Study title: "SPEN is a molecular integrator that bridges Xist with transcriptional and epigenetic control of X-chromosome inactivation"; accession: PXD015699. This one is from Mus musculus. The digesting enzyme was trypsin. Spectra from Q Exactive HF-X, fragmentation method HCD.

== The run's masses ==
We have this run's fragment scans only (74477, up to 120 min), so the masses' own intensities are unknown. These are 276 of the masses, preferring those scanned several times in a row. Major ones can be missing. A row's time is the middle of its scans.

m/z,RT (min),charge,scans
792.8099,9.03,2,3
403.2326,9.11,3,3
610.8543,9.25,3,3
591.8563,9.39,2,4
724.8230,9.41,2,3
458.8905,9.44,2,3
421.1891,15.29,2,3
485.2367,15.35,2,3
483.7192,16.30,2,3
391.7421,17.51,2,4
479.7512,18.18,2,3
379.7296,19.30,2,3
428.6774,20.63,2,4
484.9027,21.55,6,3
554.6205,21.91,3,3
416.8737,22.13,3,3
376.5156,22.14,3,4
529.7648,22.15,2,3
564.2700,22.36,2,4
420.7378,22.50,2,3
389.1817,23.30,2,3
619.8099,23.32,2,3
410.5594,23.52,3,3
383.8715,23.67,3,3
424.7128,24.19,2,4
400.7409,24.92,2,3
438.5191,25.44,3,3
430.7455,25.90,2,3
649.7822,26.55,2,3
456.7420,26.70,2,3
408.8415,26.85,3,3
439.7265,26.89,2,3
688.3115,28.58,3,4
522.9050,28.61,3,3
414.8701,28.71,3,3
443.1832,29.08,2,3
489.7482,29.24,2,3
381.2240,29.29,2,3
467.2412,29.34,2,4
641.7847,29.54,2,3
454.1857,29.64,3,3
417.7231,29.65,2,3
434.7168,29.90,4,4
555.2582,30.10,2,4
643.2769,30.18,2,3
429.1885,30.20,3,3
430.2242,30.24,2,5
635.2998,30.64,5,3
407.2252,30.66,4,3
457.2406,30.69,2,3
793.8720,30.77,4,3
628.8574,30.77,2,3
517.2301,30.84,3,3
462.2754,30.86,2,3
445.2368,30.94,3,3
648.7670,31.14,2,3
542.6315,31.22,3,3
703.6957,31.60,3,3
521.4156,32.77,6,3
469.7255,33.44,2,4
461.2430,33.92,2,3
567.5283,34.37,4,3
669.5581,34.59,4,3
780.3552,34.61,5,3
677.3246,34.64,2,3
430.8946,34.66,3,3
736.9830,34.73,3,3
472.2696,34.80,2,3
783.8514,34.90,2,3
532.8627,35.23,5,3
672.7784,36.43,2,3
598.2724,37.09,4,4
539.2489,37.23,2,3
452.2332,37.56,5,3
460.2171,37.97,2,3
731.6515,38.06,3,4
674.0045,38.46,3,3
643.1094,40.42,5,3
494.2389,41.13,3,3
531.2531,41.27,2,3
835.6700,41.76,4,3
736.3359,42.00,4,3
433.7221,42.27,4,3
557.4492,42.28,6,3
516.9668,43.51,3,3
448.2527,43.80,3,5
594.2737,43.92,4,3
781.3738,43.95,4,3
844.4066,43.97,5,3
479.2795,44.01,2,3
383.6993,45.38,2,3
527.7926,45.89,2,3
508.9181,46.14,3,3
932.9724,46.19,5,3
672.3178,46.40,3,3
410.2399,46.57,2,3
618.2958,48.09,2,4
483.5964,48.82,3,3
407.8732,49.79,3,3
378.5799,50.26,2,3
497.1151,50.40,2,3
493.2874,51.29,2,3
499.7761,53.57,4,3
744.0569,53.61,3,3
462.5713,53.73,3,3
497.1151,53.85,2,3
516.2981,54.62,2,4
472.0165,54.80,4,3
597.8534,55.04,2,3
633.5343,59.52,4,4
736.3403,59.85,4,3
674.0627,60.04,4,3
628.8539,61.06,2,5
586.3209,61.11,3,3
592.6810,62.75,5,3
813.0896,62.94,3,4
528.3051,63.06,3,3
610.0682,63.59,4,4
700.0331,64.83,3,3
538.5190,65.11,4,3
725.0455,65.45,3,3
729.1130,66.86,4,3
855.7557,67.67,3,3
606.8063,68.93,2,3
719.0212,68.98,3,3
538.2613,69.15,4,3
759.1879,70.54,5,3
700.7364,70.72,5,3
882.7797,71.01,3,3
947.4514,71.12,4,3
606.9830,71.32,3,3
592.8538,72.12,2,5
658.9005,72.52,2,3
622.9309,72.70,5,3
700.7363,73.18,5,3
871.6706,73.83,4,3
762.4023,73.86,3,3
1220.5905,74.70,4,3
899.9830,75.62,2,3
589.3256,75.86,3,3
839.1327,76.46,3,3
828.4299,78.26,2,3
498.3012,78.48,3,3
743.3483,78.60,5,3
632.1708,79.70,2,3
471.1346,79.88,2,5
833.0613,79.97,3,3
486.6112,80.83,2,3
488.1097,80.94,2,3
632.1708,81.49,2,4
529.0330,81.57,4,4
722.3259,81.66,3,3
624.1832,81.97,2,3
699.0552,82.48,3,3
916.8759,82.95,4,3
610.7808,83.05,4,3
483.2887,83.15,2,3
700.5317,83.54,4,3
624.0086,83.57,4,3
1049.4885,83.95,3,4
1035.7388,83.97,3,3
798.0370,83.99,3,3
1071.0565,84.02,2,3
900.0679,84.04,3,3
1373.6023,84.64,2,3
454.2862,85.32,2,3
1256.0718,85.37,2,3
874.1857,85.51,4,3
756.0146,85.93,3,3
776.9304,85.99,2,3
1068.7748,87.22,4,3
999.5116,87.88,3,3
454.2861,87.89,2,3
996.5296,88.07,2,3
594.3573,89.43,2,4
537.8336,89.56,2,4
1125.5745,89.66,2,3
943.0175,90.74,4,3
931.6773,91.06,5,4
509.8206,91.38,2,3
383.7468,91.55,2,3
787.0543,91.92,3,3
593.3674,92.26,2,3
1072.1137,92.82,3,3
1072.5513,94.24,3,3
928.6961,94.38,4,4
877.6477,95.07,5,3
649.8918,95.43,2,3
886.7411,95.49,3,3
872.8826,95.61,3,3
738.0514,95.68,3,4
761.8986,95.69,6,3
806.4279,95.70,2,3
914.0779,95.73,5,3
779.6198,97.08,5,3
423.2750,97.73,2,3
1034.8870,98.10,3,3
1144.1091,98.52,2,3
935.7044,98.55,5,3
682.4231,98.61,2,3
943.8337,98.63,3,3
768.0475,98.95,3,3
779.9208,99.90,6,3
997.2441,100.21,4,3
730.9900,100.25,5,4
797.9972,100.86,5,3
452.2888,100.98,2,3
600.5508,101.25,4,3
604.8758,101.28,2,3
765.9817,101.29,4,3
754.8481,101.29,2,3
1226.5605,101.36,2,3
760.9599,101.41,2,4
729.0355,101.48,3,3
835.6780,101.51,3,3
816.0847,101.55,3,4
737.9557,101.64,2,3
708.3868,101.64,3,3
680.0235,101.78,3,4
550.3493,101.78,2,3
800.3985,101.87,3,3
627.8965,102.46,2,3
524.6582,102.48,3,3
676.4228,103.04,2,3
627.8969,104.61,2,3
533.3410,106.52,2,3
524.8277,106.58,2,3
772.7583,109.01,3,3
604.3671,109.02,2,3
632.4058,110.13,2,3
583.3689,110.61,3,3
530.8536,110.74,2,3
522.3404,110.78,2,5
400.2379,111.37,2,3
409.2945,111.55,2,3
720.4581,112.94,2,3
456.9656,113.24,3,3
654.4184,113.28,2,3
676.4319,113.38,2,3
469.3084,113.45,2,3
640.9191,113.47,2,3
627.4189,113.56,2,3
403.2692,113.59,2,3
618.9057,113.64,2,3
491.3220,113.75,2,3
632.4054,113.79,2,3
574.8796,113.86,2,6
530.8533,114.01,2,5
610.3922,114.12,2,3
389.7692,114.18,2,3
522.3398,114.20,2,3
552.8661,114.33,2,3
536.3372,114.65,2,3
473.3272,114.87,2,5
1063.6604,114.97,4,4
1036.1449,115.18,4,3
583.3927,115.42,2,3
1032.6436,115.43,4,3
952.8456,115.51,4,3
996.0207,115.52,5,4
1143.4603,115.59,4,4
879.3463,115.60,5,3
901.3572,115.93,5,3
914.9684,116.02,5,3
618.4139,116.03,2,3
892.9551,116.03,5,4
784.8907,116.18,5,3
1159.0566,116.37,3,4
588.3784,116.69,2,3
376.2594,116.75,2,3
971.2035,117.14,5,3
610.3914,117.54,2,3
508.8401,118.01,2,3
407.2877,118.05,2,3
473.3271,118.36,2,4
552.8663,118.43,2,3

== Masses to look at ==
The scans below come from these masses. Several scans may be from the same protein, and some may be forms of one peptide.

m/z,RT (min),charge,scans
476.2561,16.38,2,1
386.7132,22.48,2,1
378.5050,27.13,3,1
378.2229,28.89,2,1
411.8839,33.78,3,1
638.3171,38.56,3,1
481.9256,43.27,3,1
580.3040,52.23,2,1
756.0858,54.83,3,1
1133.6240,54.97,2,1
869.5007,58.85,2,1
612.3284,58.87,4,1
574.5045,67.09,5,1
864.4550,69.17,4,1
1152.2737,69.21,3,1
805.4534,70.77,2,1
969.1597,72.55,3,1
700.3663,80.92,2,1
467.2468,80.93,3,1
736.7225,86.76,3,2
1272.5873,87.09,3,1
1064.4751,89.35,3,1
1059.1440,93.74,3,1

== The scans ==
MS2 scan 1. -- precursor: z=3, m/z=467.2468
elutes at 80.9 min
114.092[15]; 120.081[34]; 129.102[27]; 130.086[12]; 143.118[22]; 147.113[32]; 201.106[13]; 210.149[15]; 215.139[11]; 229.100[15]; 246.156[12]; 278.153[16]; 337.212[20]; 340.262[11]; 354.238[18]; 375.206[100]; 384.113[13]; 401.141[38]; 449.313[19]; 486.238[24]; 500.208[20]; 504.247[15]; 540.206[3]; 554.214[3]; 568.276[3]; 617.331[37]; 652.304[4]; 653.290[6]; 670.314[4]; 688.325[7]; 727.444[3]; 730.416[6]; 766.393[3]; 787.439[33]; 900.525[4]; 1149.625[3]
Leading candidate: DNNGVIGLLEPMK (confidence 99%)
Protein: Regulator of chromosome condensation (Rcc1, Q8VE37)
Assignments: 147.113 is y1 | 278.153 is y2 | 375.206 is y3 | 504.247 is y4 | 617.331 is y5 | 730.416 is y6 | 787.439 is y7 | 900.525 is y8 | 401.141 is b4 | 500.208 is b5 | 670.314 is b7 | 129.102 is y1-H2O | 130.086 is y1-NH3 | 486.238 is y4-H2O | 384.113 is b4-NH3 | 652.304 is b7-H2O | 653.290 is b7-NH3 | 201.106 is int. PM-CO | 229.100 is int. PM

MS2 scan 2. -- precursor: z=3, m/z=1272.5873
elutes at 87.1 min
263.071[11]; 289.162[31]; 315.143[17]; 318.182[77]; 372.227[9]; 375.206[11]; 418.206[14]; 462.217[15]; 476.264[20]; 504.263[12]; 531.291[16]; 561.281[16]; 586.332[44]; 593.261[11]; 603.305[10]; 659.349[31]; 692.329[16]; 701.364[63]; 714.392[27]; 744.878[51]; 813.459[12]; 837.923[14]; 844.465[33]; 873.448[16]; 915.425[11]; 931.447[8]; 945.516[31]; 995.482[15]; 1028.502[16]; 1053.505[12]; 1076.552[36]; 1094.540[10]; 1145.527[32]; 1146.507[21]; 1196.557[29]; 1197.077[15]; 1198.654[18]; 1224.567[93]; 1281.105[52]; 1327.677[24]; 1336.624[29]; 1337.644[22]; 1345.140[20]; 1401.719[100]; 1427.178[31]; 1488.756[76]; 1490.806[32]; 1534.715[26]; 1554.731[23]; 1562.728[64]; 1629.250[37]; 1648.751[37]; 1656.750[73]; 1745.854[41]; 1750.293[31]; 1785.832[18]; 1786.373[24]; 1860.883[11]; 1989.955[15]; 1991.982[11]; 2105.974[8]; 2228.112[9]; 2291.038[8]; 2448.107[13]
Leading candidate: VFAWGMGTNYQLGTGQDEDAWSPVEMTGKQLENR (confidence 99%)
Protein: Regulator of chromosome condensation (Rcc1, Q8VE37)
Assignments: 289.162 is y2 | 418.206 is y3 | 531.291 is y4 | 659.349 is y5 | 844.465 is y7 | 945.516 is y8 | 1076.552 is y9 | 603.305 is y10++ | 1401.719 is y12 | 701.364 is y12++ | 1488.756 is y13 | 744.878 is y13++ | 837.923 is y14++ | 1745.854 is y15 | 873.448 is y15++ | 1860.883 is y16 | 1989.955 is y17 | 995.482 is y17++ | 1145.527 is y20++ | 2448.107 is y22 | 1224.567 is y22++ | 1281.105 is y23++ | 1345.140 is y24++ | 1562.728 is y28++ | 1656.750 is y30++ | 318.182 is b3 | 504.263 is b4 | 561.281 is b5 | 692.329 is b6 | 1336.624 is y24-NH3++ | 476.264 is a4 | 462.217 is int. FAWG

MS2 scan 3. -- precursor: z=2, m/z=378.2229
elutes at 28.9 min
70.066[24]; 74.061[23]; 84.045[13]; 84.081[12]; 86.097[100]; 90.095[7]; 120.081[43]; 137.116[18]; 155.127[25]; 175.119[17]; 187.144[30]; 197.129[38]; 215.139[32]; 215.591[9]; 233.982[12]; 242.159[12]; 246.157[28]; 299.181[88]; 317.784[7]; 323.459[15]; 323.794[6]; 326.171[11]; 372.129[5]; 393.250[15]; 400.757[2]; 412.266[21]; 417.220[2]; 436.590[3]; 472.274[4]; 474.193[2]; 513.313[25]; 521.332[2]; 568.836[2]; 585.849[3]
Leading candidate: ELTIGSK[Label:13C(6)15N(2)] (confidence 99%)
Protein: Protein S100-A6 (S100a6, P14069)
Assignments: 155.127 is y1 | 242.159 is y2 | 299.181 is y3 | 412.266 is y4 | 513.313 is y5 | 137.116 is y1-H2O | 326.171 is b3-H2O | 215.139 is a2 | 74.061 is T immonium | 84.045 is E-H2O immonium | 86.097 is L/I immonium

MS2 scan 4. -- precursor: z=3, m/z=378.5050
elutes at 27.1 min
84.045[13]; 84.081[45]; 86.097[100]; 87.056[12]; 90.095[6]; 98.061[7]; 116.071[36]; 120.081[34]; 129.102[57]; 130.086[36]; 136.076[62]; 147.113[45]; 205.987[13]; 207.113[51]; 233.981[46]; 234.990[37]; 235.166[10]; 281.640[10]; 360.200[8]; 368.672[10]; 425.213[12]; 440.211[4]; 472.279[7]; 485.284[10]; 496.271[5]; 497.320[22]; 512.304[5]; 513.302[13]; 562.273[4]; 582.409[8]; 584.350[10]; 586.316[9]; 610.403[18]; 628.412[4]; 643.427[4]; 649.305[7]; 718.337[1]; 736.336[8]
Leading candidate: SFYSSHYSR (confidence 98%)
Protein: Periphilin-1 (Pphln1, Q8K2H1)
Assignments: 425.213 is y3 | 562.273 is y4 | 281.640 is y4++ | 649.305 is y5 | 736.336 is y6 | 368.672 is y6++ | 207.113 is a2 | 120.081 is F immonium | 136.076 is Y immonium

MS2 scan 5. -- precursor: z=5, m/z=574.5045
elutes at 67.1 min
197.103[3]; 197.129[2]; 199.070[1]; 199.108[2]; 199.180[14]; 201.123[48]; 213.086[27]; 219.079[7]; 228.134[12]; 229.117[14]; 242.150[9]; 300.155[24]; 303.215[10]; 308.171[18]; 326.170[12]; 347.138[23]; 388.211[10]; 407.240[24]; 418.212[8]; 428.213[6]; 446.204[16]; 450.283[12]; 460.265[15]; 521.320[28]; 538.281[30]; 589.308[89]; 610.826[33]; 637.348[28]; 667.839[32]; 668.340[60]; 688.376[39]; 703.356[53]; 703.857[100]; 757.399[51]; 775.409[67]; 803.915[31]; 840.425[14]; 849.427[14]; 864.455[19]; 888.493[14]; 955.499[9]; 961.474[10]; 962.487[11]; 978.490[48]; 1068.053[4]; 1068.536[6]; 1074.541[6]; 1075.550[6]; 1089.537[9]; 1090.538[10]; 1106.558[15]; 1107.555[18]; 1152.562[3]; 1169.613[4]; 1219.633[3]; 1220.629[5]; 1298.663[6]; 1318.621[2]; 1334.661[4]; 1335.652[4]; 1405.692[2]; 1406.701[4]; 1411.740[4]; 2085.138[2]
Leading candidate: GLHVMVPDIVQMHIETLEAVHRESK (confidence 90%)
Protein: Myotubularin-related protein 5 (Sbf1, Q6ZPE2)
Assignments: 955.499 is y8 | 1169.613 is y10 | 1298.663 is y11 | 1411.740 is y12 | 840.425 is y14++ | 1068.053 is y18++ | 308.171 is b3 | 407.240 is b4 | 538.281 is b5 | 637.348 is b6 | 849.427 is b8 | 1107.555 is y19-H2O++
Probably co-isolated: GRVFEVSLADLQNDEVAFRK [z=4] - 303.215 is y2 | 450.283 is y3 | 460.265 is b4 | 521.320 is y4 | 589.308 is b5 | 688.376 is b6 | 775.409 is b7 | 864.455 is y7 | 888.493 is b8 | 1106.558 is y9 | 1219.633 is y10 | 1334.661 is y11

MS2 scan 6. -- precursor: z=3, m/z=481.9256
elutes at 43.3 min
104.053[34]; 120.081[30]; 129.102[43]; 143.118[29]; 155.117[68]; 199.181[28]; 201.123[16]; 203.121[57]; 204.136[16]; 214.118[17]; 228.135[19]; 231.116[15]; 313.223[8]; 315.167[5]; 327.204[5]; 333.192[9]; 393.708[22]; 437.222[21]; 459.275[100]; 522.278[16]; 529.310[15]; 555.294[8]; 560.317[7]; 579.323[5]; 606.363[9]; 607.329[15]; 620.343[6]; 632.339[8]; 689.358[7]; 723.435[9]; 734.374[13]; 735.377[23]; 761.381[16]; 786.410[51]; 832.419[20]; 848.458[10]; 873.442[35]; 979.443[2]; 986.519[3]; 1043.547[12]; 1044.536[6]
Leading candidate: VMGLGLSPEEKQR (confidence 99%)
Protein: Apoptosis-inducing factor 1, mitochondrial (Aifm1, Q9Z0X1)
Assignments: 560.317 is y4 | 689.358 is y5 | 786.410 is y6 | 393.708 is y6++ | 873.442 is y7 | 437.222 is y7++ | 986.519 is y8 | 1043.547 is y9 | 522.278 is y9++ | 607.329 is y11++ | 231.116 is b2 | 203.121 is a2 | 228.135 is int. GLG | 104.053 is M immonium

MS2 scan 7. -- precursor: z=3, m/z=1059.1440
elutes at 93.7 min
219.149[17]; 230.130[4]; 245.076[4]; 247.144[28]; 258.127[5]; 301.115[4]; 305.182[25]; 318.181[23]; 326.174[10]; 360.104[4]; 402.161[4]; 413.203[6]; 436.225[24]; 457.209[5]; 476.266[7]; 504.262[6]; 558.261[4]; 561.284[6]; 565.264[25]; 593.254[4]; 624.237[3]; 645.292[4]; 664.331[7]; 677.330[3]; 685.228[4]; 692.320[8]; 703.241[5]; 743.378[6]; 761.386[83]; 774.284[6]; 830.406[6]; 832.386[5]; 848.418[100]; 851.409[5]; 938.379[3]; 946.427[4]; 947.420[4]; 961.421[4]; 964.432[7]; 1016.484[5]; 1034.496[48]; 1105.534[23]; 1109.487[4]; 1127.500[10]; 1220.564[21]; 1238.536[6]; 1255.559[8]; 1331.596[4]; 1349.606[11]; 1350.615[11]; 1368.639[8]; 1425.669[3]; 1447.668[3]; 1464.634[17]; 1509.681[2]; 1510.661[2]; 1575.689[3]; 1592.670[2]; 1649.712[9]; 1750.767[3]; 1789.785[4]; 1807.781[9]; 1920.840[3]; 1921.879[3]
Against scan 2, this peptide measures about 640.33 Da lighter. Recurring here: that scan's b3, b4, b5 and b6. Moved by the same mass: scan 2's y8 to 305.182 (y3 here), y9 to 436.225 (y4 here), y12 to 761.386 (y7 here), y13 to 848.418 (y8 here), y15 to 1105.534 (y10 here).
Leading candidate: VFAWGMGTNYQLGTGQDEDAWSPVEMTGK (confidence 99%)
Protein: Regulator of chromosome condensation (Rcc1, Q8VE37)
Assignments: 305.182 is y3 | 436.225 is y4 | 565.264 is y5 | 664.331 is y6 | 761.386 is y7 | 848.418 is y8 | 1034.496 is y9 | 1105.534 is y10 | 1220.564 is y11 | 1349.606 is y12 | 1464.634 is y13 | 1649.712 is y15 | 1750.767 is y16 | 1807.781 is y17 | 247.144 is b2 | 318.181 is b3 | 504.262 is b4 | 561.284 is b5 | 692.320 is b6 | 964.432 is b9 | 1127.500 is b10 | 1255.559 is b11 | 1368.639 is b12 | 1425.669 is b13 | 743.378 is y7-H2O | 830.406 is y8-H2O | 1016.484 is y9-H2O | 1331.596 is y12-H2O | 1789.785 is y17-H2O | 832.386 is b8-H2O | 946.427 is b9-H2O | 1109.487 is b10-H2O | 1238.536 is b11-NH3 | 1509.681 is b14-NH3 | 219.149 is a2 | 476.266 is a4 | 245.076 is int. DE | 301.115 is int. GQD | 326.174 is int. PVE | 360.104 is int. DED | 402.161 is int. TGQD | 413.203 is int. SPVE | 457.209 is int. PVEM | 558.261 is int. PVEMT | 1350.615 is y12 13C

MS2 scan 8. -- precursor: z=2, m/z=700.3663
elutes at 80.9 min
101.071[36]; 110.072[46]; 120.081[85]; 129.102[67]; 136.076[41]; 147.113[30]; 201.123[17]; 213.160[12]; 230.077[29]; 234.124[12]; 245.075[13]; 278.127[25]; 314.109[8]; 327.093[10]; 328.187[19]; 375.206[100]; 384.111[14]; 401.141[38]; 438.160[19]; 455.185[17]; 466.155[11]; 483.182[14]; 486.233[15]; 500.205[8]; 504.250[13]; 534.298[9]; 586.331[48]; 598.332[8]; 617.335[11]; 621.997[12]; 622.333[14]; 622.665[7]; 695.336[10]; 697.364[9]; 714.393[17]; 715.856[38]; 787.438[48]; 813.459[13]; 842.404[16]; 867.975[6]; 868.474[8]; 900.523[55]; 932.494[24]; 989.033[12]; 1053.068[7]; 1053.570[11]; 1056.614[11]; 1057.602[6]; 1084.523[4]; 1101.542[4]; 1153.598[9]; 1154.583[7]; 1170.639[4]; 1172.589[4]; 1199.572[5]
Same neutral mass as scan 1, at another charge and at about the same time. Recurring here: that scan's b4, b5, y1, y3, y4, y5, y7 and y8.
Leading candidate: DNNGVIGLLEPMK (confidence 99%)
Protein: Regulator of chromosome condensation (Rcc1, Q8VE37)
Assignments: 147.113 is y1 | 375.206 is y3 | 504.250 is y4 | 617.335 is y5 | 787.438 is y7 | 900.523 is y8 | 1056.614 is y10 | 230.077 is b2 | 401.141 is b4 | 500.205 is b5 | 129.102 is y1-H2O | 486.233 is y4-H2O | 327.093 is b3-NH3 | 384.111 is b4-NH3 | 483.182 is b5-NH3

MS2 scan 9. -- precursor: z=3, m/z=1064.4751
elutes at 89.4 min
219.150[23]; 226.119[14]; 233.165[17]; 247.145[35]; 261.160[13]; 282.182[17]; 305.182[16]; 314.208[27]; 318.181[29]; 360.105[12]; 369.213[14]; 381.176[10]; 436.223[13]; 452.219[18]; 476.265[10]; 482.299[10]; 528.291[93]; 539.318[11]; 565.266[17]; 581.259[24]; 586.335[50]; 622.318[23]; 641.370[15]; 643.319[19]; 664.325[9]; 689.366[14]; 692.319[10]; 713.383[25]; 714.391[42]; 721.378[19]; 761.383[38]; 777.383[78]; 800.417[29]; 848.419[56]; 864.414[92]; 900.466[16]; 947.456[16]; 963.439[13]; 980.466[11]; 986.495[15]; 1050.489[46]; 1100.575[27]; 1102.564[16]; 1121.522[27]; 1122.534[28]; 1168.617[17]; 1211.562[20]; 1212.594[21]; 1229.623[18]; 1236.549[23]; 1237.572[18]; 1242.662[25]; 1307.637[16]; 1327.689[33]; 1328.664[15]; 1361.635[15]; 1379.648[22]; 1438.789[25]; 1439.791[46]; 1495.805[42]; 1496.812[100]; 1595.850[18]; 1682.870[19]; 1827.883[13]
Relative to scan 7, the neutral mass is about 15.99 Da heavier. Shared peaks include that scan's b2, b3, b6 and y3. Moved by the same mass: that scan's y4 to 452.219, y5 to 581.259, y7 to 777.383, y8 to 864.414, y9 to 1050.489.
Leading candidate: VFAWGMGTNYQLGTGQDEDAWSPVEM[Oxidation]TGK (confidence 90%)
Protein: Regulator of chromosome condensation (Rcc1, Q8VE37)
Assignments: 305.182 is y3 | 452.219 is y4 | 581.259 is y5 | 777.383 is y7 | 864.414 is y8 | 1050.489 is y9 | 1121.522 is y10 | 1236.549 is y11 | 247.145 is b2 | 318.181 is b3 | 692.319 is b6 | 713.383 is y7-CH4SO | 800.417 is y8-CH4SO | 986.495 is y9-CH4SO | 219.150 is a2 | 664.325 is a6 | 360.105 is int. DED | 1122.534 is y10 13C

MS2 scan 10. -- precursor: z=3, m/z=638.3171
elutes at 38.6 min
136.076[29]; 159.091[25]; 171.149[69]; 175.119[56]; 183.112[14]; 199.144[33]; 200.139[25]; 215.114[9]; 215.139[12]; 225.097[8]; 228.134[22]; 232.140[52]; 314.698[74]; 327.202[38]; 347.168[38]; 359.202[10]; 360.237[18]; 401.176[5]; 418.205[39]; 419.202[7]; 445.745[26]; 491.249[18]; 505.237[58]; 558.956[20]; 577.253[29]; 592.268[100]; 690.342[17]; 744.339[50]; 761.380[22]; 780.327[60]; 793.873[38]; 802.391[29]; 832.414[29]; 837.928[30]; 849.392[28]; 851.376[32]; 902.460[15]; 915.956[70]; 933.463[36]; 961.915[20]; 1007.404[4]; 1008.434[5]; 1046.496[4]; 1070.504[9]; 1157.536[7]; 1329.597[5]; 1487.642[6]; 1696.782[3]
Leading candidate: VVQVSAGDSHTAALTEDGR (confidence 99%)
Protein: Regulator of chromosome condensation (Rcc1, Q8VE37)
Assignments: 175.119 is y1 | 232.140 is y2 | 347.168 is y3 | 577.253 is y5 | 690.342 is y6 | 761.380 is y7 | 832.414 is y8 | 933.463 is y9 | 1329.597 is y13 | 744.339 is y15++ | 793.873 is y16++ | 199.144 is b2 | 327.202 is b3 | 215.114 is y2-NH3 | 1696.782 is y17-H2O | 849.392 is y17-NH3++ | 171.149 is a2 | 200.139 is int. VQ-CO | 215.139 is int. LT | 225.097 is int. SH | 228.134 is int. VQ

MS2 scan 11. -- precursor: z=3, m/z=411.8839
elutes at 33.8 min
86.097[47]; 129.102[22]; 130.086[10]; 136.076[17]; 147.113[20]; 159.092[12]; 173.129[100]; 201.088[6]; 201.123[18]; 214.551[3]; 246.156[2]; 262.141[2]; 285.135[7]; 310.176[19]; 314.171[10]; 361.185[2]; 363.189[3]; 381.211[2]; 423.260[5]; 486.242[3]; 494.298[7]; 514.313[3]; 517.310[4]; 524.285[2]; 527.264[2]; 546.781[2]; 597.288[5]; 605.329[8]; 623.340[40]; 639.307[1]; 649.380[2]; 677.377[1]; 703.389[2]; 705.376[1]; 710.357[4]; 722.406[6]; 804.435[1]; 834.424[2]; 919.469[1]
Leading candidate: WKDTWDRVK (confidence 90%)
Protein: Myotubularin-related protein 5 (Sbf1, Q6ZPE2)
Assignments: 147.113 is y1 | 517.310 is y4 | 703.389 is y5 | 804.435 is y6 | 919.469 is y7 | 524.285 is y8++ | 129.102 is y1-H2O | 130.086 is y1-NH3 | 159.092 is W immonium
Probably co-isolated: IFHELTQTDK [z=3] - 262.141 is y2 | 363.189 is y3 | 527.264 is b4 | 705.376 is y6 | 834.424 is y7

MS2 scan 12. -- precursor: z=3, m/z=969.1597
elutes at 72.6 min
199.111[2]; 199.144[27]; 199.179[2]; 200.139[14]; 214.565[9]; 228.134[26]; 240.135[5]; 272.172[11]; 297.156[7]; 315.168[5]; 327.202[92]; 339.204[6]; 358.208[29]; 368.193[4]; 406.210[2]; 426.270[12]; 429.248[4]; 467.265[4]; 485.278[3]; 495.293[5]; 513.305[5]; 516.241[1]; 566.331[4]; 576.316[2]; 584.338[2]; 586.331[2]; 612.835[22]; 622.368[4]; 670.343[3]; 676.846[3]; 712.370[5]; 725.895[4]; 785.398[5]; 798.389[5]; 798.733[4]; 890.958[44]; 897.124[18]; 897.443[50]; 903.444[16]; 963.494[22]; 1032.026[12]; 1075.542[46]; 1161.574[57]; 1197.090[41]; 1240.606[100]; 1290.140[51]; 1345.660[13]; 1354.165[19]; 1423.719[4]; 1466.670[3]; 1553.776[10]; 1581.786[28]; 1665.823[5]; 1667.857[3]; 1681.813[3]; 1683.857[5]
Against scan 10, this peptide measures about 992.53 Da heavier. Shared peaks include that scan's b2 and b3. Moved by the same mass, divided by the ion's charge: that scan's y15++ to 1240.606 (y23++ here), y16++ to 1290.140 (y24++ here).
Leading candidate: VVQVSAGDSHTAALTEDGRVFLWGSFR (confidence 90%)
Protein: Regulator of chromosome condensation (Rcc1, Q8VE37)
Assignments: 612.835 is y10++ | 670.343 is y11++ | 785.398 is y13++ | 963.494 is y17++ | 1032.026 is y18++ | 1075.542 is y19++ | 1161.574 is y21++ | 1197.090 is y22++ | 1240.606 is y23++ | 1290.140 is y24++ | 1354.165 is y25++ | 199.144 is b2 | 327.202 is b3 | 426.270 is b4 | 513.305 is b5 | 584.338 is b6 | 1681.813 is b17 | 1665.823 is y14-NH3 | 1345.660 is y25-NH3++ | 495.293 is b5-H2O | 566.331 is b6-H2O | 200.139 is int. VQ-CO | 228.134 is int. VQ | 297.156 is int. QVS-H2O | 315.168 is int. QVS

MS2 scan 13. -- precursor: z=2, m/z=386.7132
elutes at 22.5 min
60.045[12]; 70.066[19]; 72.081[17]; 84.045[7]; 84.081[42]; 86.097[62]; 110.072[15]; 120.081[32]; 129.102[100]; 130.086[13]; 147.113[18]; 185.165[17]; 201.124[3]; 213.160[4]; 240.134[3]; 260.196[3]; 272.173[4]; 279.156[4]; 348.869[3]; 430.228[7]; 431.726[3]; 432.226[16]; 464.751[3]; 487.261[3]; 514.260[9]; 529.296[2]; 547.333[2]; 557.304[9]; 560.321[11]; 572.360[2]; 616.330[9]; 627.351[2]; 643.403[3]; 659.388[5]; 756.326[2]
Leading candidate: GVSVSSAR[Label:13C(6)15N(4)] (confidence 50%)
Assignments: 529.296 is y5 | 616.330 is y6 | 430.228 is b5 | 129.102 is a2 | 60.045 is S immonium | 72.081 is V immonium

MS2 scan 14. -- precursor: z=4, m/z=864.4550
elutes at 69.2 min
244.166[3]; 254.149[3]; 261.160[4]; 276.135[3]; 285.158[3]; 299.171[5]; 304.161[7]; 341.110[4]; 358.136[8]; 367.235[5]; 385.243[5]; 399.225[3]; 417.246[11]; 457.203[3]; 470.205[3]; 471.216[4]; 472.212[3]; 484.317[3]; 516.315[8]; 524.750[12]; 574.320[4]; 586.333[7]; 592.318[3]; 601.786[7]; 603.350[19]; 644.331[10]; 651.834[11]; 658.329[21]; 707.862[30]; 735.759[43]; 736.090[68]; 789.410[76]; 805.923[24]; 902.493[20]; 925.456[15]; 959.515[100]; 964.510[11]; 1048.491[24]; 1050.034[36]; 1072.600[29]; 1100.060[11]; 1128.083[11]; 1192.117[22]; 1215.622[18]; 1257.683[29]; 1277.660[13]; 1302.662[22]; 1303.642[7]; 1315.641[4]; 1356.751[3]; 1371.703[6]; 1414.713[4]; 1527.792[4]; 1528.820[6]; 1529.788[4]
Leading candidate: VSHRSHNTEPGLVLTLGQGDVGQLGLGESVLER (confidence 99%)
Protein: Regulator of chromosome condensation (Rcc1, Q8VE37)
Assignments: 304.161 is y2 | 417.246 is y3 | 516.315 is y4 | 603.350 is y5 | 789.410 is y7 | 902.493 is y8 | 959.515 is y9 | 1072.600 is y10 | 1257.683 is y12 | 1356.751 is y13 | 964.510 is y19++ | 1048.491 is b9 | 524.750 is b9++ | 601.786 is b11++ | 1315.641 is b12 | 658.329 is b12++ | 1414.713 is b13 | 707.862 is b13++ | 1527.792 is b14 | 1050.034 is b20++ | 1128.083 is b22++ | 1192.117 is b23++ | 592.318 is y11-NH3++ | 805.923 is b15-H2O++ | 285.158 is int. VGQ | 299.171 is int. LGQ | 358.136 is int. GQGD | 367.235 is int. PGLV | 385.243 is int. LTLG

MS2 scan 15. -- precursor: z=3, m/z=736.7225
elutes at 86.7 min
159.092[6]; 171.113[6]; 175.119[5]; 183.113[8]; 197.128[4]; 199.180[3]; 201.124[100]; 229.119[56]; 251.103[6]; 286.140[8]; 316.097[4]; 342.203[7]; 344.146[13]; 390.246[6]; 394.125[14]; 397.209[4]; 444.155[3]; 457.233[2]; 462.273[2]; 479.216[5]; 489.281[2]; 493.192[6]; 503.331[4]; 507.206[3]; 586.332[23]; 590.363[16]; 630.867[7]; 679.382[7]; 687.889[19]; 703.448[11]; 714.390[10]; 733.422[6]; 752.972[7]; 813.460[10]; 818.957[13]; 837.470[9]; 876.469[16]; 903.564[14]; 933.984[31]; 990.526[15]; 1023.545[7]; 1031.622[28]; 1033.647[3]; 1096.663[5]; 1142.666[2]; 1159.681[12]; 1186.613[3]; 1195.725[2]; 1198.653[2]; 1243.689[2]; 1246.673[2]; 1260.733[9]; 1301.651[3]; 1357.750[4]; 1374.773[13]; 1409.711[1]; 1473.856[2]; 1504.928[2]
Leading candidate: not identified

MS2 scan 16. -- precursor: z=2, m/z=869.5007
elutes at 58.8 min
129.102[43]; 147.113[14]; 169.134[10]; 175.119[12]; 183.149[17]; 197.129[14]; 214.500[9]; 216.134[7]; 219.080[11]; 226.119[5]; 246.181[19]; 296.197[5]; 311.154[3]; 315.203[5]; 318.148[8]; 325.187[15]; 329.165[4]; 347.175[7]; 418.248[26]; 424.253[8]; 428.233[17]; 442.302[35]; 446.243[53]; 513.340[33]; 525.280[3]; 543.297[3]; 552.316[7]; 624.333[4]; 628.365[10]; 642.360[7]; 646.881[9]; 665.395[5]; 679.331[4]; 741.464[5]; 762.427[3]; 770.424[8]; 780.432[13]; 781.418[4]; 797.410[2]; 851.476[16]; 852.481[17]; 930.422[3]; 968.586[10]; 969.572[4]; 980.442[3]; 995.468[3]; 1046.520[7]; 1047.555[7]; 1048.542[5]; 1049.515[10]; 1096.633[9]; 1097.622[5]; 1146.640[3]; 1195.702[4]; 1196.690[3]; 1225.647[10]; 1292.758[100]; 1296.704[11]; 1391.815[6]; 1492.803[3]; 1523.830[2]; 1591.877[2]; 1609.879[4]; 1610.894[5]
Leading candidate: KSMVPVQVQLDAPVVK (confidence 99%)
Protein: Regulator of chromosome condensation (Rcc1, Q8VE37)
Assignments: 147.113 is y1 | 246.181 is y2 | 442.302 is y4 | 513.340 is y5 | 628.365 is y6 | 968.586 is y9 | 1096.633 is y10 | 1195.702 is y11 | 1292.758 is y12 | 646.881 is y12++ | 1391.815 is y13 | 1609.879 is y15 | 216.134 is b2 | 347.175 is b3 | 446.243 is b4 | 543.297 is b5 | 642.360 is b6 | 770.424 is b7 | 1225.647 is b11 | 1296.704 is b12 | 1492.803 is b14 | 1591.877 is b15 | 129.102 is y1-H2O | 329.165 is b3-H2O | 428.233 is b4-H2O | 525.280 is b5-H2O | 851.476 is b8-H2O | 418.248 is a4 | 169.134 is int. VP-CO | 197.129 is int. VP | 219.080 is int. SM | 296.197 is int. VPV | 318.148 is int. SMV | 325.187 is int. PVQ | 424.253 is int. VPVQ | 552.316 is int. PVQVQ | 665.395 is int. PVQVQL | 852.481 is b8-H2O 13C | 1610.894 is y15 13C

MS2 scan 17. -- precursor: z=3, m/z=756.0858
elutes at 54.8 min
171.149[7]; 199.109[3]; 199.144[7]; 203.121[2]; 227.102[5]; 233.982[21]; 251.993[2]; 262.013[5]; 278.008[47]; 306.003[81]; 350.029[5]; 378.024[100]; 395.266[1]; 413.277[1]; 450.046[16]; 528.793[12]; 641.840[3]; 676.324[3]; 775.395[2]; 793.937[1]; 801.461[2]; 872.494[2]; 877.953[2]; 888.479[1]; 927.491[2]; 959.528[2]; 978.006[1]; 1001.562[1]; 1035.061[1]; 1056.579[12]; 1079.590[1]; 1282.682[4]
Leading candidate: VVLTVSSGGQHTVLLVKDQAQS (confidence 90%)
Protein: Regulator of chromosome condensation (Rcc1, Q8VE37)
Assignments: 676.324 is y6 | 775.395 is y7 | 888.479 is y8 | 1001.562 is y9 | 877.953 is y17++ | 927.491 is y18++ | 978.006 is y19++ | 199.144 is b2 | 413.277 is b4 | 395.266 is b4-H2O | 171.149 is a2
Probably co-isolated: VMPEPSAGSAQGLLR [z=2] - 801.461 is y8 | 872.494 is y9 | 959.528 is y10 | 1056.579 is y11 | 1282.682 is y13

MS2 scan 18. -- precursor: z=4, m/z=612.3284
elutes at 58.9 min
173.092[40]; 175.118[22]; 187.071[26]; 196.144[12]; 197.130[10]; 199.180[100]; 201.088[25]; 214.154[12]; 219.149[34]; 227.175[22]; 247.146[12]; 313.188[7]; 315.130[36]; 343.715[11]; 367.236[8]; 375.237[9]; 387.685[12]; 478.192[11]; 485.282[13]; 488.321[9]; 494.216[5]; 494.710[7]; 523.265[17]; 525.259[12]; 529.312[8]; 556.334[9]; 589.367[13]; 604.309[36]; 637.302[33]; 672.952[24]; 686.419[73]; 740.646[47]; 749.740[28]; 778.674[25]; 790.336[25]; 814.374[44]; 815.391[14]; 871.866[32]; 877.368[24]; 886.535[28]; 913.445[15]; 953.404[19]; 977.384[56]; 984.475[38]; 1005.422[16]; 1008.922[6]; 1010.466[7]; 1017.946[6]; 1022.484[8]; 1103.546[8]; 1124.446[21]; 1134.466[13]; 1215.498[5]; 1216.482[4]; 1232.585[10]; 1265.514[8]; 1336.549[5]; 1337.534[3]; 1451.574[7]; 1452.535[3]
Leading candidate: AEYGRLGLGEGAEEKSIPTLISR (confidence 90%)
Protein: Regulator of chromosome condensation (Rcc1, Q8VE37)
Assignments: 175.118 is y1 | 375.237 is y3 | 488.321 is y4 | 589.367 is y5 | 686.419 is y6 | 343.715 is y6++ | 886.535 is y8 | 201.088 is b2 | 1103.546 is b11 | 815.391 is b16-H2O++ | 173.092 is a2 | 315.130 is int. GEGA
Probably co-isolated: QLAVYEEFAR [z=2] - 313.188 is b3 | 814.374 is y6 | 913.445 is y7 | 984.475 is y8

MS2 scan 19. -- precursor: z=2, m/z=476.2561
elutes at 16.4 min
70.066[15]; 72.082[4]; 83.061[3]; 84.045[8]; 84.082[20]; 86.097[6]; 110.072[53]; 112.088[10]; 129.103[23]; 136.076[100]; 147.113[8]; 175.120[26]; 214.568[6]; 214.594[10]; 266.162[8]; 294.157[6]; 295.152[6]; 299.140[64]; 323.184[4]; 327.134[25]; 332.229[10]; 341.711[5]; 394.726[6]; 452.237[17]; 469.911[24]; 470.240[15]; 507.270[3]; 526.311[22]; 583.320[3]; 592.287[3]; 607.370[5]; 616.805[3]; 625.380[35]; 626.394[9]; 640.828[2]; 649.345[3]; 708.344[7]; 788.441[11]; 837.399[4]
Leading candidate: YYVGHKGK (confidence 99%)
Protein: Protein mago nashi homolog (Magoh, P61327) (or a close relative)
Assignments: 147.113 is y1 | 332.229 is y3 | 526.311 is y5 | 625.380 is y6 | 788.441 is y7 | 394.726 is y7++ | 327.134 is b2 | 129.103 is y1-H2O | 299.140 is a2 | 266.162 is int. HK | 294.157 is int. VGH | 323.184 is int. GHK | 72.082 is V immonium | 84.082 is K-NH3 immonium | 110.072 is H immonium | 136.076 is Y immonium

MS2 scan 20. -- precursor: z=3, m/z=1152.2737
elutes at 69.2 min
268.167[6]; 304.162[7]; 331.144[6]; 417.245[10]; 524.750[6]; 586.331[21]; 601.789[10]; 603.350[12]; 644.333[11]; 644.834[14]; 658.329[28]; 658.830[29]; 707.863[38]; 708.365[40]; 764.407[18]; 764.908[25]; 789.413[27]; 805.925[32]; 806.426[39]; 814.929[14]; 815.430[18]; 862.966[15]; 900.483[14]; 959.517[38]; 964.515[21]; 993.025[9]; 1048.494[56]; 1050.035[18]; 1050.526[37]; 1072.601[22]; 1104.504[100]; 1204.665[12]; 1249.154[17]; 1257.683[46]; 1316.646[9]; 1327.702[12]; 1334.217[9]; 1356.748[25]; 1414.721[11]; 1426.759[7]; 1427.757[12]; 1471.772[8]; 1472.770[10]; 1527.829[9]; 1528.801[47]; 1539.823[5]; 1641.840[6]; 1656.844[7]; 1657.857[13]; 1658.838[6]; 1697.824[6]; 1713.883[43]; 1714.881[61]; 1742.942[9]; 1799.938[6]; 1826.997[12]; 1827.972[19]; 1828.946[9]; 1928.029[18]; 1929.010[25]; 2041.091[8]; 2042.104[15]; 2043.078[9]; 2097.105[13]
The same neutral mass as scan 14, at another charge and at about the same time. The peaks in common include that scan's y3, y5, y7, y9, y10, y12, y13 and y19++.
Leading candidate: VSHRSHNTEPGLVLTLGQGDVGQLGLGESVLER (confidence 99%)
Protein: Regulator of chromosome condensation (Rcc1, Q8VE37)
Assignments: 304.162 is y2 | 417.245 is y3 | 603.350 is y5 | 789.413 is y7 | 959.517 is y9 | 1072.601 is y10 | 1257.683 is y12 | 1356.748 is y13 | 1471.772 is y14 | 1528.801 is y15 | 764.908 is y15++ | 1656.844 is y16 | 1713.883 is y17 | 1928.029 is y19 | 964.515 is y19++ | 2041.091 is y20 | 1048.494 is b9 | 524.750 is b9++ | 601.789 is b11++ | 658.329 is b12++ | 1414.721 is b13 | 707.863 is b13++ | 764.407 is b14++ | 814.929 is b15++ | 1050.035 is b20++ | 805.925 is b15-H2O++ | 806.426 is b15-NH3++ | 862.966 is b16-NH3++ | 268.167 is int. PGL | 658.830 is b12++ 13C | 708.365 is b13++ 13C | 815.430 is b15++ 13C | 1472.770 is y14 13C | 1714.881 is y17 13C | 2042.104 is y20 13C

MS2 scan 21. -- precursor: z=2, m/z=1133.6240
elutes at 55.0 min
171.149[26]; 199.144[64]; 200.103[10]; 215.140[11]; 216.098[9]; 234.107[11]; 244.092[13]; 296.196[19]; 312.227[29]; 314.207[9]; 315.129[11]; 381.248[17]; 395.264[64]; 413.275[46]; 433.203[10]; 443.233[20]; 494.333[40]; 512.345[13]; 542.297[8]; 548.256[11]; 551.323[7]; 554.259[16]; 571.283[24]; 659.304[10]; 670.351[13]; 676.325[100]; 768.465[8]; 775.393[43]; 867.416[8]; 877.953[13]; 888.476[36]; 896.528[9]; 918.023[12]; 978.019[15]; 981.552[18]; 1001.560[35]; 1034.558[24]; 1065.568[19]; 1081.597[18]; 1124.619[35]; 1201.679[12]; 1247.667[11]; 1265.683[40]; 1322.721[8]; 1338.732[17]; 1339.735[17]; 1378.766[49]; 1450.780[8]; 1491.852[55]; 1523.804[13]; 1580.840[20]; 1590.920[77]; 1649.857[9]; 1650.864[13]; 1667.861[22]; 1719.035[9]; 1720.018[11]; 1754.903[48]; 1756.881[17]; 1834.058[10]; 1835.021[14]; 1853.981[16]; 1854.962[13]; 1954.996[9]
The same neutral mass as scan 17, at another charge and at about the same time. Shared peaks include that scan's b2, b4, y6, y7, y8, y9, y17++ and y19++.
Leading candidate: VVLTVSSGGQHTVLLVKDQAQS (confidence 99%)
Protein: Regulator of chromosome condensation (Rcc1, Q8VE37)
Assignments: 234.107 is y2 | 433.203 is y4 | 676.325 is y6 | 775.393 is y7 | 888.476 is y8 | 1001.560 is y9 | 1201.679 is y11 | 1338.732 is y12 | 1523.804 is y14 | 1580.840 is y15 | 1667.861 is y16 | 1754.903 is y17 | 877.953 is y17++ | 1853.981 is y18 | 1954.996 is y19 | 978.019 is y19++ | 1034.558 is y20++ | 199.144 is b2 | 312.227 is b3 | 413.275 is b4 | 512.345 is b5 | 1065.568 is b11 | 1265.683 is b13 | 1378.766 is b14 | 1491.852 is b15 | 1590.920 is b16 | 1834.058 is b18 | 981.552 is b19++ | 216.098 is y2-H2O | 659.304 is y6-NH3 | 1649.857 is y16-H2O | 395.264 is b4-H2O | 494.333 is b5-H2O | 1247.667 is b13-H2O | 171.149 is a2 | 1124.619 is precursor-H2O++ | 200.103 is int. QA | 215.140 is int. LT | 244.092 is int. DQ | 296.196 is int. VLT-H2O | 314.207 is int. VLT | 315.129 is int. DQA | 1339.735 is y12 13C | 1650.864 is y16-H2O 13C

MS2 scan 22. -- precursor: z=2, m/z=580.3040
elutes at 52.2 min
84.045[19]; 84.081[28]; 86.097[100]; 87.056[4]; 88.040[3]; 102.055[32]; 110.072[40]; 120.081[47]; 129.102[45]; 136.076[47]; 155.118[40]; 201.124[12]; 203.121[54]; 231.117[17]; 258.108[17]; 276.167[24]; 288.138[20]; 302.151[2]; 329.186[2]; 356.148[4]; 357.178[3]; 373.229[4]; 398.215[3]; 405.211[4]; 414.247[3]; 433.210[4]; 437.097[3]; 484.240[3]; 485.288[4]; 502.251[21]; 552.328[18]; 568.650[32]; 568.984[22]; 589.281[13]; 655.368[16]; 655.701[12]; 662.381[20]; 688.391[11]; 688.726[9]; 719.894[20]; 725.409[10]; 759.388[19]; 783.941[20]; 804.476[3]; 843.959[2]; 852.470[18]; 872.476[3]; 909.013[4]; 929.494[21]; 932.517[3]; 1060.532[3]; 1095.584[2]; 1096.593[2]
Against scan 6, the neutral mass is about 284.16 Da lighter. The peaks in common include scan 6's b2. Moved by the same mass: that scan's y6 to 502.251 (y4 here), y7 to 589.281 (y5 here), y9 to 759.388 (y7 here).
Leading candidate: VMGLGLSPEEK (confidence 99%)
Protein: Apoptosis-inducing factor 1, mitochondrial (Aifm1, Q9Z0X1)
Assignments: 502.251 is y4 | 589.281 is y5 | 759.388 is y7 | 872.476 is y8 | 929.494 is y9 | 1060.532 is y10 | 231.117 is b2 | 288.138 is b3 | 129.102 is y1-H2O | 484.240 is y4-H2O | 203.121 is a2 | 302.151 is int. MGL | 356.148 is int. PEE | 84.045 is E-H2O immonium | 84.081 is K-NH3 immonium | 86.097 is L/I immonium | 102.055 is E immonium

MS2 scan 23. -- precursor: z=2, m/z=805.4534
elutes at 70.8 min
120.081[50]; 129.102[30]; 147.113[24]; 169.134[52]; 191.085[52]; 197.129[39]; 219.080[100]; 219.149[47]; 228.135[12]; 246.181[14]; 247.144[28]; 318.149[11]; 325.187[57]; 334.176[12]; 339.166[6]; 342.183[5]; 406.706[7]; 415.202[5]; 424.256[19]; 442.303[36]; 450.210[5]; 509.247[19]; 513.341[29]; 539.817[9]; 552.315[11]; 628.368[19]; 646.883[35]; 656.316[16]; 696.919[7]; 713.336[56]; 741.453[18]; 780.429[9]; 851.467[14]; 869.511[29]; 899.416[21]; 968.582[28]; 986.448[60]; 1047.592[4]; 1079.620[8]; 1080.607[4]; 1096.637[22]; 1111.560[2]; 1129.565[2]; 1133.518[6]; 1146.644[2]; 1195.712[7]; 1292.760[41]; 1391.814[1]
Relative to scan 16, this peptide measures about 128.09 Da lighter. Shared peaks include that scan's y4, y5, y6, y9, y10, y11, y12 and y12++. Moved by the same mass: scan 16's b3 to 219.080 (b2 here), b4 to 318.149 (b3 here), b5 to 415.202 (b4 here).
Leading candidate: SMVPVQVQLDAPVVK (confidence 99%)
Protein: Regulator of chromosome condensation (Rcc1, Q8VE37)
Assignments: 147.113 is y1 | 246.181 is y2 | 442.303 is y4 | 513.341 is y5 | 628.368 is y6 | 741.453 is y7 | 869.511 is y8 | 968.582 is y9 | 1096.637 is y10 | 1195.712 is y11 | 1292.760 is y12 | 646.883 is y12++ | 219.080 is b2 | 318.149 is b3 | 415.202 is b4 | 129.102 is y1-H2O | 1079.620 is y10-NH3 | 539.817 is y10-H2O++ | 191.085 is a2 | 169.134 is int. VP-CO | 197.129 is int. VP | 228.135 is int. VQ | 325.187 is int. PVQ | 424.256 is int. VPVQ | 552.315 is int. PVQVQ

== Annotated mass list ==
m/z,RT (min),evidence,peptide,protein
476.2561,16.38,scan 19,YYVGHKGK,Magoh (or a close relative)
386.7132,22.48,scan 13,GVSVSSAR[Label:13C(6)15N(4)] (uncertain),-
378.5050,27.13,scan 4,SFYSSHYSR,Pphln1
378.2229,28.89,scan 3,ELTIGSK[Label:13C(6)15N(2)],S100a6
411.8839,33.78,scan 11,WKDTWDRVK,Sbf1
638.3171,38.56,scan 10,VVQVSAGDSHTAALTEDGR,Rcc1
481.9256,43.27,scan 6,VMGLGLSPEEKQR,Aifm1
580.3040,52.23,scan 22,VMGLGLSPEEK,Aifm1
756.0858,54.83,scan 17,VVLTVSSGGQHTVLLVKDQAQS,Rcc1
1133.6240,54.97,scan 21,VVLTVSSGGQHTVLLVKDQAQS,Rcc1
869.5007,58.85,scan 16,KSMVPVQVQLDAPVVK,Rcc1
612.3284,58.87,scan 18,AEYGRLGLGEGAEEKSIPTLISR,Rcc1
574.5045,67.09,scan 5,GLHVMVPDIVQMHIETLEAVHRESK,Sbf1
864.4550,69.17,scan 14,VSHRSHNTEPGLVLTLGQGDVGQLGLGESVLER,Rcc1
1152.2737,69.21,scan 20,VSHRSHNTEPGLVLTLGQGDVGQLGLGESVLER,Rcc1
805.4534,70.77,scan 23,SMVPVQVQLDAPVVK,Rcc1
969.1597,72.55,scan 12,VVQVSAGDSHTAALTEDGRVFLWGSFR,Rcc1
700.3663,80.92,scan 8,DNNGVIGLLEPMK,Rcc1
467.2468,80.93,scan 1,DNNGVIGLLEPMK,Rcc1
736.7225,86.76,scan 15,unassigned,-
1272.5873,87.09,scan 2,VFAWGMGTNYQLGTGQDEDAWSPVEMTGKQLENR,Rcc1
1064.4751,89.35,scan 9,VFAWGMGTNYQLGTGQDEDAWSPVEM[Oxidation]TGK,Rcc1
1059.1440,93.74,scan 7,VFAWGMGTNYQLGTGQDEDAWSPVEMTGK,Rcc1

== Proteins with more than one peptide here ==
- Scans 1, 2, 7, 8, 9, 10, 12, 14, 16, 17, 18, 20, 21 and 23: 10 peptides of Regulator of chromosome condensation (Rcc1, Q8VE37). These scans cover residues 25-57, 121-176, 321-343 and 366-421 of its 421 residues.
- Scans 5 and 11: 2 peptides of Myotubularin-related protein 5 (Sbf1, Q6ZPE2). These scans cover residues 850-874 and 1671-1679 of its 1867 residues.
- Scans 6 and 22: 2 peptides of Apoptosis-inducing factor 1, mitochondrial (Aifm1, Q9Z0X1). These scans cover residues 98-110 of its 612 residues.